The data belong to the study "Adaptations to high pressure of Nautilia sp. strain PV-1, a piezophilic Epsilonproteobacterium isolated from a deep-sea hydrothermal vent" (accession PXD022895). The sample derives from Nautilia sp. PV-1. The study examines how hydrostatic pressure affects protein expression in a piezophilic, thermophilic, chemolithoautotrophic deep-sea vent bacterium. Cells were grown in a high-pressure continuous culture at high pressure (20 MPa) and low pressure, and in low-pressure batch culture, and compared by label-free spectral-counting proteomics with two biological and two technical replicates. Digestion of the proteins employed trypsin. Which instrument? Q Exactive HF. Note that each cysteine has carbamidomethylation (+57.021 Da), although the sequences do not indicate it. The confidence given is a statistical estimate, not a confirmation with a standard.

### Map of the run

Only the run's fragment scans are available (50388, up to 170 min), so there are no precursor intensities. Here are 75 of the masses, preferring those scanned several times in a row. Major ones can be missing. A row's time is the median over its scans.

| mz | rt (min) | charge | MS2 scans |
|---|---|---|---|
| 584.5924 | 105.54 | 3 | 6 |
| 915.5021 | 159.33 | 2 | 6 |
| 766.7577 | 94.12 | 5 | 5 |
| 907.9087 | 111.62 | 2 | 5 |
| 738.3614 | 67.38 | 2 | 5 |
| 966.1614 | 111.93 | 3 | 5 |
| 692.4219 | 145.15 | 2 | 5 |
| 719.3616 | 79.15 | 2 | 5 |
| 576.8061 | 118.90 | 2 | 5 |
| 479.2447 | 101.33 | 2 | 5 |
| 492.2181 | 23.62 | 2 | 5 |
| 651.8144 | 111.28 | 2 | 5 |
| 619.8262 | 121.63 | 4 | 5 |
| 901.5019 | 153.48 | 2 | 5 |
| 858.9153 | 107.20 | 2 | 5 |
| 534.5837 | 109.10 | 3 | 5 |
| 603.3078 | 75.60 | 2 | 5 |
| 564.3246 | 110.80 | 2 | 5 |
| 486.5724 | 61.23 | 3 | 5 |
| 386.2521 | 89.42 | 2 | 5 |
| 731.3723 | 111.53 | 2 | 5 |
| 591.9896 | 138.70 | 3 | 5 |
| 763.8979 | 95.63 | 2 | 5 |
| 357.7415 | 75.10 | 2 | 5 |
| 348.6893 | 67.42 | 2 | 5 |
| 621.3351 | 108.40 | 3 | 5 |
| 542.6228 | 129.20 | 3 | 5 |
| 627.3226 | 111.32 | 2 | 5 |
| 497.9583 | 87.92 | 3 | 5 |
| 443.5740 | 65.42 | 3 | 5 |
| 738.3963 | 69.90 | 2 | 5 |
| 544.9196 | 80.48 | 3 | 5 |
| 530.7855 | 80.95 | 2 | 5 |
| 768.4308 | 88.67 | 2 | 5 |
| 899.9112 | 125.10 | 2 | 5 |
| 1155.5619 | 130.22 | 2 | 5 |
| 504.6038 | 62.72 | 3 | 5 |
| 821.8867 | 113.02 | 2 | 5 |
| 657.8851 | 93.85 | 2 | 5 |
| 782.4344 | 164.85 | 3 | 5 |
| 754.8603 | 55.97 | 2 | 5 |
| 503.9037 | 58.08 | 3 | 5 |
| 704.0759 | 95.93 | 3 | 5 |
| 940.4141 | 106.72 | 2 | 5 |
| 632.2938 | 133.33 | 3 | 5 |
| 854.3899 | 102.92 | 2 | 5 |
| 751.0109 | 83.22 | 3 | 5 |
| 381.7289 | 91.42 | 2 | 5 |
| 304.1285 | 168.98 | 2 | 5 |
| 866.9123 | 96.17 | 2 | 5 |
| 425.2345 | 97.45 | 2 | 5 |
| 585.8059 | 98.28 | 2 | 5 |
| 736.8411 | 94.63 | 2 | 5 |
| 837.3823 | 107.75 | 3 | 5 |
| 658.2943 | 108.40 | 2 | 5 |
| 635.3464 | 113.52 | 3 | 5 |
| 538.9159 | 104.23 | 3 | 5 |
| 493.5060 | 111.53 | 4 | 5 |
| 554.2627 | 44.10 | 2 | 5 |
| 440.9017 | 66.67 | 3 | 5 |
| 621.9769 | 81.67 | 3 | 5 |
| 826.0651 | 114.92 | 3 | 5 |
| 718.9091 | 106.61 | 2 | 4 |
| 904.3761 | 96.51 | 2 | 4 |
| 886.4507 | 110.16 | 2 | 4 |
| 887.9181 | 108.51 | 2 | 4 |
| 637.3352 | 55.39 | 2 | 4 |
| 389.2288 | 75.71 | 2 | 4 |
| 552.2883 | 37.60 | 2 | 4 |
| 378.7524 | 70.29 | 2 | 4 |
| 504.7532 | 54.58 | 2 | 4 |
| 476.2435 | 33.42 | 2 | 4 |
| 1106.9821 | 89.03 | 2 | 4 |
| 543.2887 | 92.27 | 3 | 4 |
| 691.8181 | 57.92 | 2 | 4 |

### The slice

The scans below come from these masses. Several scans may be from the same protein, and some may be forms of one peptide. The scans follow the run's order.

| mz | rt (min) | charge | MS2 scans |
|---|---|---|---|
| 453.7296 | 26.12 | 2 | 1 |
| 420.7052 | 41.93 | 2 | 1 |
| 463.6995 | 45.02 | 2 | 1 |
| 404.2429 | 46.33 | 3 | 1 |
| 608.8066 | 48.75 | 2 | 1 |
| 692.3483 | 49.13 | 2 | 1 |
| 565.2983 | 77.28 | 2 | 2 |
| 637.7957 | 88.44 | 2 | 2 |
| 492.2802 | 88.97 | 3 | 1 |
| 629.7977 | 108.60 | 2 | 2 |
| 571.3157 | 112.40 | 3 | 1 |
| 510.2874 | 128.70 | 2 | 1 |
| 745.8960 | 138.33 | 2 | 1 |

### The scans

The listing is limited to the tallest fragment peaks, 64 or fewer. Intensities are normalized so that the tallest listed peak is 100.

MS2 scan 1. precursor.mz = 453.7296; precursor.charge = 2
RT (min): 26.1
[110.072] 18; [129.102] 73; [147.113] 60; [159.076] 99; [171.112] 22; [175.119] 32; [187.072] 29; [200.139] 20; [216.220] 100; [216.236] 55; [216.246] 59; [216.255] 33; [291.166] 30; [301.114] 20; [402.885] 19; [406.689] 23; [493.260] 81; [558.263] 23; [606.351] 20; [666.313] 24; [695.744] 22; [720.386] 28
Putative peptide: DANITTSGK (99%)
Protein: Large ribosomal subunit protein uL15 (rplO, B9L6L5, Nautilia profundicola)
Ion assignments:
m/z 159.076: a2
m/z 493.260: y5
m/z 129.102: y1-H2O
m/z 147.113: y1
m/z 291.166: y3
m/z 187.072: b2
m/z 720.386: y7
m/z 606.351: y6
m/z 301.114: b3

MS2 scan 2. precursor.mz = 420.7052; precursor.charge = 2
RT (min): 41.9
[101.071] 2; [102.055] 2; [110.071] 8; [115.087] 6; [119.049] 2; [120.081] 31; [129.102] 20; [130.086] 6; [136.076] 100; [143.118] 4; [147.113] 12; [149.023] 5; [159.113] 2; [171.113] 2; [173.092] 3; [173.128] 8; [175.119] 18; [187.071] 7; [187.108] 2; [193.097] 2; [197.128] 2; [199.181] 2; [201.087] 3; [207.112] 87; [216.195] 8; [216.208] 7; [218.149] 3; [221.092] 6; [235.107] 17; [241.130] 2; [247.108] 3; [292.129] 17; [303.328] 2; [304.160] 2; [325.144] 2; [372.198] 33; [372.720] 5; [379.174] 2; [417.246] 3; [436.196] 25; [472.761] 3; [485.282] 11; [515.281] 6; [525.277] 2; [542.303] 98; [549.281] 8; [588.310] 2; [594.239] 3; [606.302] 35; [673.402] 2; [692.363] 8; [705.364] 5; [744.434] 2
Putative peptide: AYGLGGM[+15.9949]R (99%)
Protein: Histidinol-phosphate aminotransferase (hisC, B9LA41, Nautilia profundicola)
Ion assignments:
m/z 136.076: immonium Y
m/z 542.303: y6-CH4SO
m/z 207.112: a2
m/z 606.302: y6
m/z 372.198: y4-CH4SO
m/z 436.196: y4
m/z 175.119: y1
m/z 292.129: b3
m/z 235.107: b2
m/z 485.282: y5-CH4SO
m/z 549.281: y5
m/z 221.092: internal YG
m/z 705.364: y7-CH4SO
m/z 143.118: internal GL-CO
m/z 171.113: internal GL
m/z 379.174: y3
m/z 193.097: internal YG-CO

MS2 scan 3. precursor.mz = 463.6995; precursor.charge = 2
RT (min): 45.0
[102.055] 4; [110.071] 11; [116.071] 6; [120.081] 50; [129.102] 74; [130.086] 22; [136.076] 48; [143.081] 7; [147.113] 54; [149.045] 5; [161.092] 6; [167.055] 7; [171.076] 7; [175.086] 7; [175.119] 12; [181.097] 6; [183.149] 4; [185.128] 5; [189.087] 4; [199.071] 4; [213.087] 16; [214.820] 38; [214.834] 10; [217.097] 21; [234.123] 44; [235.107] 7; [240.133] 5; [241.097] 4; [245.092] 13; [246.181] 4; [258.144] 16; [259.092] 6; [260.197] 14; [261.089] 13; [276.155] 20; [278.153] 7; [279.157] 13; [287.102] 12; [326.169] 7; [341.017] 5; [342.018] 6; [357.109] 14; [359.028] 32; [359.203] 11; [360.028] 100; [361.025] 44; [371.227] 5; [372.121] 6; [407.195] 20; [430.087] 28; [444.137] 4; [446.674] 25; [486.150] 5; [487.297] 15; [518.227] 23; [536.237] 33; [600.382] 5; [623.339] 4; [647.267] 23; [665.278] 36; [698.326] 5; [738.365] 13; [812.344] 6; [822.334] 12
Putative peptide: NFEEMEK (98%)
Protein: Histidinol-phosphate aminotransferase (hisC, B9LA41, Nautilia profundicola)
Ion assignments:
m/z 129.102: y1-H2O
m/z 147.113: y1
m/z 120.081: immonium F
m/z 234.123: a2
m/z 665.278: y5
m/z 536.237: y4
m/z 647.267: y5-H2O
m/z 518.227: y4-H2O
m/z 130.086: y1-NH3
m/z 407.195: y3
m/z 276.155: y2
m/z 258.144: y2-H2O
m/z 245.092: b2-NH3
m/z 812.344: y6
m/z 102.055: immonium E

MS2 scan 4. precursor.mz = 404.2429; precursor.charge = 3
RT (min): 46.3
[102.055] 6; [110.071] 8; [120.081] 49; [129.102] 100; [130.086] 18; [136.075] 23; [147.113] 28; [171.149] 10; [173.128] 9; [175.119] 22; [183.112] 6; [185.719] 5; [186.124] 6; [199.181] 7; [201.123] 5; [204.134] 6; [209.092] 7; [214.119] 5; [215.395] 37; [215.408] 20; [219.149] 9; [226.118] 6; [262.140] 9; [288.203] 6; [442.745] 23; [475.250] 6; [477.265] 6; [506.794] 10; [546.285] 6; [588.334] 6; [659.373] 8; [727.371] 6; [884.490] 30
Putative peptide: VVKPQAINVDK (99%)
Protein: Large ribosomal subunit protein uL15 (rplO, B9L6L5, Nautilia profundicola)
Ion assignments:
m/z 129.102: y1-H2O
m/z 884.490: y8
m/z 147.113: y1
m/z 442.745: y8++
m/z 130.086: y1-NH3
m/z 506.794: y9++
m/z 171.149: a2
m/z 262.140: y2
m/z 659.373: y6
m/z 588.334: y5
m/z 475.250: y4
m/z 204.134: b4-NH3++

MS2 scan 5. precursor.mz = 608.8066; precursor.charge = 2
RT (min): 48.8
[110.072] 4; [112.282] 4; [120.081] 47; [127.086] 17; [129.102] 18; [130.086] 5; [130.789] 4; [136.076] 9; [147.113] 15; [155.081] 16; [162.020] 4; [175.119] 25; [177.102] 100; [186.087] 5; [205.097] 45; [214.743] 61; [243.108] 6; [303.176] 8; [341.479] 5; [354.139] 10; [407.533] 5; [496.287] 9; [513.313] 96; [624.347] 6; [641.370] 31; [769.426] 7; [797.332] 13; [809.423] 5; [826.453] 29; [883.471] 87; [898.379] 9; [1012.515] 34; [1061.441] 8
Putative peptide: GFEGGQQPLQR (99%)
Protein: Large ribosomal subunit protein uL15 (rplO, B9L6L5, Nautilia profundicola)
Ion assignments:
m/z 177.102: a2
m/z 513.313: y4
m/z 883.471: y8
m/z 120.081: immonium F
m/z 205.097: b2
m/z 1012.515: y9
m/z 641.370: y5
m/z 826.453: y7
m/z 175.119: y1
m/z 496.287: y4-NH3
m/z 303.176: y2
m/z 769.426: y6
m/z 624.347: y5-NH3
m/z 243.108: internal GGQ
m/z 809.423: y7-NH3
m/z 186.087: internal GQ

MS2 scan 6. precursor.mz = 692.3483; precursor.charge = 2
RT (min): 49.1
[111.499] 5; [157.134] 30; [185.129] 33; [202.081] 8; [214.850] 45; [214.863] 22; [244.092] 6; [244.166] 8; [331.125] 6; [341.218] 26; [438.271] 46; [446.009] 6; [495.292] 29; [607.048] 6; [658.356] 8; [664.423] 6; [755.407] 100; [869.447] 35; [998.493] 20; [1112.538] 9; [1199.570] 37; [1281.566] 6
Putative peptide: LASNENPYGPPPK (99%)
Protein: Histidinol-phosphate aminotransferase (hisC, B9LA41, Nautilia profundicola)
Ion assignments:
m/z 755.407: y7
m/z 438.271: y4
m/z 1199.570: y11
m/z 869.447: y8
m/z 185.129: b2
m/z 157.134: a2
m/z 495.292: y5
m/z 341.218: y3
m/z 998.493: y9
m/z 1112.538: y10
m/z 202.081: internal SN
m/z 244.166: y2
m/z 658.356: y6
m/z 331.125: internal SNE
m/z 244.092: internal NE

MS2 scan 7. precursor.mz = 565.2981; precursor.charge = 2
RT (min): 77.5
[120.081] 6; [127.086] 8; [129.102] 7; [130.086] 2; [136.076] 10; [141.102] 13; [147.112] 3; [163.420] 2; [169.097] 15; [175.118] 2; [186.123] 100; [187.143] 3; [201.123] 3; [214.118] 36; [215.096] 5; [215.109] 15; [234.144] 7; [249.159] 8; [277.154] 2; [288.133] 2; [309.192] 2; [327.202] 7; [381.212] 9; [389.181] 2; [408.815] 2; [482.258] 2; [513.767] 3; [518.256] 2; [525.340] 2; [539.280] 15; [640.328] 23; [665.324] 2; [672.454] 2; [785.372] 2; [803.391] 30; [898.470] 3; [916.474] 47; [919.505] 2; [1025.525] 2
Putative peptide: NVLYTGTFSK (99%)
Protein: Histidinol-phosphate aminotransferase (hisC, B9LA41, Nautilia profundicola)
Ion assignments:
m/z 186.123: a2
m/z 916.474: y8
m/z 214.118: b2
m/z 803.391: y7
m/z 640.328: y6
m/z 539.280: y5
m/z 136.076: immonium Y
m/z 381.212: y3
m/z 249.159: internal LY-CO
m/z 327.202: b3
m/z 234.144: y2
m/z 129.102: y1-H2O
m/z 120.081: immonium F
m/z 147.112: y1
m/z 898.470: y8-H2O
m/z 130.086: y1-NH3
m/z 309.192: b3-H2O
m/z 277.154: internal LY
m/z 482.258: y4

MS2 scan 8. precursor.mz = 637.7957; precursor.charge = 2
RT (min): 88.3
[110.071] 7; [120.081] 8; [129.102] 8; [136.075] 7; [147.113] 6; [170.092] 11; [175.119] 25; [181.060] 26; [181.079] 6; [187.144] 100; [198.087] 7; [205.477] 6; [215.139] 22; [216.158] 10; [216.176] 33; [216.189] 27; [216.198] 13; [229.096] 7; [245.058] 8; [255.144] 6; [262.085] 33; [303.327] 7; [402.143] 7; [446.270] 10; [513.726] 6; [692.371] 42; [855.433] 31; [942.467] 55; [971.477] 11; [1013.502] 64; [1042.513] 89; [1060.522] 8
Putative peptide: NM[+15.9949]ASYGFEALR (99%)
Protein: Histidinol-phosphate aminotransferase (hisC, B9LA41, Nautilia profundicola)
Ion assignments:
m/z 1013.502: y9
m/z 942.467: y8
m/z 692.371: y6
m/z 262.085: b2
m/z 855.433: y7
m/z 175.119: y1
m/z 245.058: b2-NH3
m/z 120.081: immonium F
m/z 402.143: b4-H2O
m/z 198.087: b2-CH4SO
m/z 136.075: immonium Y

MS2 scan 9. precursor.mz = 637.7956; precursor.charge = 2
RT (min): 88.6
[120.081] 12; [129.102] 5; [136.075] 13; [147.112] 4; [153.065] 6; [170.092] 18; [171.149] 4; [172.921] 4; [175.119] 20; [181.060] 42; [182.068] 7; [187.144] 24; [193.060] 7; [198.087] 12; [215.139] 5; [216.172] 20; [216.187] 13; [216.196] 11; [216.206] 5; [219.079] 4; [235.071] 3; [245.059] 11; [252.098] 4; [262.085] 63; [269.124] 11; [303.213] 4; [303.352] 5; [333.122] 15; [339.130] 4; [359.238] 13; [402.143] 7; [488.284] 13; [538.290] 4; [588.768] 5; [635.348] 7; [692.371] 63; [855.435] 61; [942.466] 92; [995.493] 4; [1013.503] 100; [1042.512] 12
Same precursor as scan 8 and at about the same time. Shared peaks include scan 8's b2, y1, y6, y7, y8 and y9.
Putative peptide: NM[+15.9949]ASYGFEALR (99%)
Protein: Histidinol-phosphate aminotransferase (hisC, B9LA41, Nautilia profundicola)
Ion assignments:
m/z 1013.503: y9
m/z 942.466: y8
m/z 692.371: y6
m/z 262.085: b2
m/z 855.435: y7
m/z 175.119: y1
m/z 333.122: b3
m/z 136.075: immonium Y
m/z 359.238: y3
m/z 488.284: y4
m/z 198.087: b2-CH4SO
m/z 120.081: immonium F
m/z 269.124: b3-CH4SO
m/z 245.059: b2-NH3
m/z 402.143: b4-H2O
m/z 635.348: y5
m/z 995.493: y9-H2O
m/z 219.079: internal M[+15.9949]A

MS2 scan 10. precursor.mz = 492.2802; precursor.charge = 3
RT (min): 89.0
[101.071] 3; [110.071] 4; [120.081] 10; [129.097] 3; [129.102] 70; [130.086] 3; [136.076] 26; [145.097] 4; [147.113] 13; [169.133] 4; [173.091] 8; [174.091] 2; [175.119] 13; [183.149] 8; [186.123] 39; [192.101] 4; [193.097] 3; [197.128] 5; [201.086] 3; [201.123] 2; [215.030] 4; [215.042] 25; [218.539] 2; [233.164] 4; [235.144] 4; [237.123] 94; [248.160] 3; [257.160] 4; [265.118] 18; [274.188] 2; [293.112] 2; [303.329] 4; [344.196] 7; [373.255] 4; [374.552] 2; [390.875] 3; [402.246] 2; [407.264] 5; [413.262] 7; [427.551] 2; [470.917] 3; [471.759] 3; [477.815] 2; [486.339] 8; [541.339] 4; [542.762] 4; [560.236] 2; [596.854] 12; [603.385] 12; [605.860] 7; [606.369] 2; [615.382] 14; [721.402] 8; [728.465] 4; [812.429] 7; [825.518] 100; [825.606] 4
Putative peptide: TYEAGKPIELVVR (99%)
Protein: Histidinol-phosphate aminotransferase (hisC, B9LA41, Nautilia profundicola)
Ion assignments:
m/z 825.518: y7
m/z 237.123: a2
m/z 186.123: internal GK
m/z 136.076: immonium Y
m/z 265.118: b2
m/z 615.382: y5
m/z 175.119: y1
m/z 596.854: y11-H2O++
m/z 173.091: internal EA-CO
m/z 486.339: y4
m/z 605.860: y11++
m/z 413.262: y7++
m/z 257.160: y2-NH3
m/z 373.255: y3
m/z 728.465: y6
m/z 541.339: y10++
m/z 201.086: internal EA
m/z 274.188: y2
m/z 293.112: internal YE

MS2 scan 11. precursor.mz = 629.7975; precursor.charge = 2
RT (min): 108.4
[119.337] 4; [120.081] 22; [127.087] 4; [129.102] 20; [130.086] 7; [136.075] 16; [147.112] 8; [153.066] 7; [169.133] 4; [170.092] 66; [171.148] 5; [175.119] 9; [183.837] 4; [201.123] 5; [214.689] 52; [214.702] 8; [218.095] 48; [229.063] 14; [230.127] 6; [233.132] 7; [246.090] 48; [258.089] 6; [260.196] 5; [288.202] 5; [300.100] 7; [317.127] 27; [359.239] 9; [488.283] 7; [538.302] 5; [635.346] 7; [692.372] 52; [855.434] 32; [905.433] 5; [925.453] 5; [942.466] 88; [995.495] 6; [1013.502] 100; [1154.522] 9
Relative to scan 9, this peptide measures about 16.00 Da lighter. The peaks in common include that scan's y1, y3, y4, y5, y6, y7, y8 and y9. Moved by the same mass: scan 9's b2 to 246.090, b3 to 317.127.
Putative peptide: NMASYGFEALR (99%)
Protein: Histidinol-phosphate aminotransferase (hisC, B9LA41, Nautilia profundicola)
Ion assignments:
m/z 1013.502: y9
m/z 942.466: y8
m/z 692.372: y6
m/z 246.090: b2
m/z 218.095: a2
m/z 855.434: y7
m/z 317.127: b3
m/z 120.081: immonium F
m/z 136.075: immonium Y
m/z 229.063: b2-NH3
m/z 175.119: y1
m/z 359.239: y3
m/z 635.346: y5
m/z 488.283: y4
m/z 300.100: b3-NH3
m/z 995.495: y9-H2O
m/z 288.202: y2

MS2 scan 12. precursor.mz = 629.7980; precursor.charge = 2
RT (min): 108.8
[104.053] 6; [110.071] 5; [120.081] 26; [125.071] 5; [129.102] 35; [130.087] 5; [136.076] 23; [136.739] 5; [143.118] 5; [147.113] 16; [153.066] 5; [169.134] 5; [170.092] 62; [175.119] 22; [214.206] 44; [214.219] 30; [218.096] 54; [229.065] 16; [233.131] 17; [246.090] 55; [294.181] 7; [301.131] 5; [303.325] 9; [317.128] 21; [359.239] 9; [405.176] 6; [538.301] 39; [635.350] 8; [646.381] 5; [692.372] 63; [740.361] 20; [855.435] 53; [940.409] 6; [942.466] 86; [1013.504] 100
The same precursor as scan 11 and at about the same time. Recurring here: scan 11's b3, y1, y3, y5, y6, y7, y8 and y9.
Putative peptide: NMASYGFEALR (99%)
Protein: Histidinol-phosphate aminotransferase (hisC, B9LA41, Nautilia profundicola)
Ion assignments:
m/z 1013.504: y9
m/z 942.466: y8
m/z 692.372: y6
m/z 246.090: b2
m/z 218.096: a2
m/z 855.435: y7
m/z 120.081: immonium F
m/z 136.076: immonium Y
m/z 175.119: y1
m/z 317.128: b3
m/z 229.065: b2-NH3
m/z 359.239: y3
m/z 635.350: y5
m/z 104.053: immonium M
m/z 405.176: internal GFEA

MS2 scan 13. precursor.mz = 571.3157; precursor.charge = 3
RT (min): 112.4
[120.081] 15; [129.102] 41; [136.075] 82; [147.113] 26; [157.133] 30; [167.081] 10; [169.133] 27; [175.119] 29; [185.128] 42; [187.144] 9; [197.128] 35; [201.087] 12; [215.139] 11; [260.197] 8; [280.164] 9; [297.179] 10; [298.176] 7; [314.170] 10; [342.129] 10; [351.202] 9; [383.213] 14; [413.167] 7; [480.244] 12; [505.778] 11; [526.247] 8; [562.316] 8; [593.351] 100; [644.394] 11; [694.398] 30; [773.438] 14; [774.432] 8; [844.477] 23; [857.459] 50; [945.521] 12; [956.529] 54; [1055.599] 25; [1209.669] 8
Putative peptide: IAEETLVVYTPIAHR (99%)
Protein: GTP pyrophosphokinase (ATP:GTP 3'-pyrophosphotransferase)(PpGpp synthetase I) ((P)ppGpp synthetase) (NAMH_0512, B9L8H2, Nautilia profundicola)
Ion assignments:
m/z 593.351: y5
m/z 136.075: immonium Y
m/z 956.529: y8
m/z 857.459: y7
m/z 185.128: b2
m/z 197.128: internal TL-H2O
m/z 694.398: y6
m/z 157.133: a2
m/z 175.119: y1
m/z 1055.599: y9
m/z 383.213: y3
m/z 201.087: internal AE
m/z 215.139: internal TL
m/z 314.170: b3
m/z 297.179: y5++
m/z 187.144: internal TL-CO
m/z 526.247: b5-H2O

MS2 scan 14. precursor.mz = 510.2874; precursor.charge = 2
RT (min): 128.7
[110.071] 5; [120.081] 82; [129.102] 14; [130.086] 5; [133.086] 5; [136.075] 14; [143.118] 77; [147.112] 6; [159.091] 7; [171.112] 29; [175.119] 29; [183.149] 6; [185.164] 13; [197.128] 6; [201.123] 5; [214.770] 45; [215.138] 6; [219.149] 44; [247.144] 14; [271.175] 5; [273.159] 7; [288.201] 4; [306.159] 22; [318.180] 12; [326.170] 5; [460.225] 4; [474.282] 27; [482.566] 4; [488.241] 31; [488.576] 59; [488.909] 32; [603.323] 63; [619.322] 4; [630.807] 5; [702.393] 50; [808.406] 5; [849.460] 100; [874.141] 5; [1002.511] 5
Putative peptide: AVFVEWIR (99%)
Protein: GTP pyrophosphokinase (ATP:GTP 3'-pyrophosphotransferase)(PpGpp synthetase I) ((P)ppGpp synthetase) (NAMH_0512, B9L8H2, Nautilia profundicola)
Ion assignments:
m/z 849.460: y6
m/z 120.081: immonium F
m/z 143.118: a2
m/z 603.323: y4
m/z 702.393: y5
m/z 219.149: internal VF-CO
m/z 175.119: y1
m/z 171.112: b2
m/z 474.282: y3
m/z 247.144: internal VF
m/z 318.180: b3
m/z 159.091: immonium W
m/z 271.175: y2-NH3
m/z 288.201: y2

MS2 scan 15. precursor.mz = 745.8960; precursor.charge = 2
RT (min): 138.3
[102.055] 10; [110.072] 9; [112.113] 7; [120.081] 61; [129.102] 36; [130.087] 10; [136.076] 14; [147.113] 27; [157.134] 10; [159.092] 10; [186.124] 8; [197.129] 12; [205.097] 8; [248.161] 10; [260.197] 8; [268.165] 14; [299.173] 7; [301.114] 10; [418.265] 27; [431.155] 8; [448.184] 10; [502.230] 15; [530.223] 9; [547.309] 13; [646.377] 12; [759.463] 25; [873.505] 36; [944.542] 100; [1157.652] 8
Putative peptide: FGENVANLVEGLTK (99%)
Protein: GTP pyrophosphokinase (ATP:GTP 3'-pyrophosphotransferase)(PpGpp synthetase I) ((P)ppGpp synthetase) (NAMH_0512, B9L8H2, Nautilia profundicola)
Ion assignments:
m/z 944.542: y9
m/z 120.081: immonium F
m/z 129.102: y1-H2O
m/z 873.505: y8
m/z 147.113: y1
m/z 418.265: y4
m/z 759.463: y7
m/z 547.309: y5
m/z 646.377: y6
m/z 130.087: y1-NH3
m/z 301.114: internal GEN
m/z 102.055: immonium E
m/z 248.161: y2
m/z 448.184: b4
m/z 530.223: b5-NH3
m/z 1157.652: y11
m/z 205.097: b2
m/z 431.155: b4-NH3
m/z 299.173: internal ANL

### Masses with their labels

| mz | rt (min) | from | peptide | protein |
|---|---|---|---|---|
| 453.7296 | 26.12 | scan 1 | DANITTSGK | rplO |
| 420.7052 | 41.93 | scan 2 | AYGLGGM[+15.9949]R | hisC |
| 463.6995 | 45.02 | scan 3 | NFEEMEK | hisC |
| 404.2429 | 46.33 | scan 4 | VVKPQAINVDK | rplO |
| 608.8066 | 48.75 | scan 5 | GFEGGQQPLQR | rplO |
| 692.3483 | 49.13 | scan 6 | LASNENPYGPPPK | hisC |
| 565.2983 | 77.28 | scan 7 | NVLYTGTFSK | hisC |
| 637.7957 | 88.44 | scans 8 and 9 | NM[+15.9949]ASYGFEALR | hisC |
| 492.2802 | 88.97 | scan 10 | TYEAGKPIELVVR | hisC |
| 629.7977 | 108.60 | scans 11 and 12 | NMASYGFEALR | hisC |
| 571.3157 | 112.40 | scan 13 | IAEETLVVYTPIAHR | GTP pyrophosphokinase (ATP:GTP 3'-pyrophosphotransferase)(PpGpp synthetase I) ((P)ppGpp synthetase) (B9L8H2) |
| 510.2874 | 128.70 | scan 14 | AVFVEWIR | GTP pyrophosphokinase (ATP:GTP 3'-pyrophosphotransferase)(PpGpp synthetase I) ((P)ppGpp synthetase) (B9L8H2) |
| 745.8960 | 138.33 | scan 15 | FGENVANLVEGLTK | GTP pyrophosphokinase (ATP:GTP 3'-pyrophosphotransferase)(PpGpp synthetase I) ((P)ppGpp synthetase) (B9L8H2) |

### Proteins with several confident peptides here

- Scans 1, 4 and 5: 3 peptides of Large ribosomal subunit protein uL15 (rplO, B9L6L5, Nautilia profundicola). These scans cover residues 49-59, 70-80 and 122-130 of its 130 residues.
- Scans 2, 3, 6, 7, 8, 9, 10, 11 and 12: 6 peptides of Histidinol-phosphate aminotransferase (hisC, B9LA41, Nautilia profundicola). These scans cover residues 10-22, 34-46, 212-229, 277-283 and 326-336 of its 357 residues.
- Scans 13, 14 and 15: 3 peptides of GTP pyrophosphokinase (ATP:GTP 3'-pyrophosphotransferase)(PpGpp synthetase I) ((P)ppGpp synthetase) (NAMH_0512, B9L8H2, Nautilia profundicola). These scans cover residues 100-113, 177-191 and 616-623 of its 704 residues.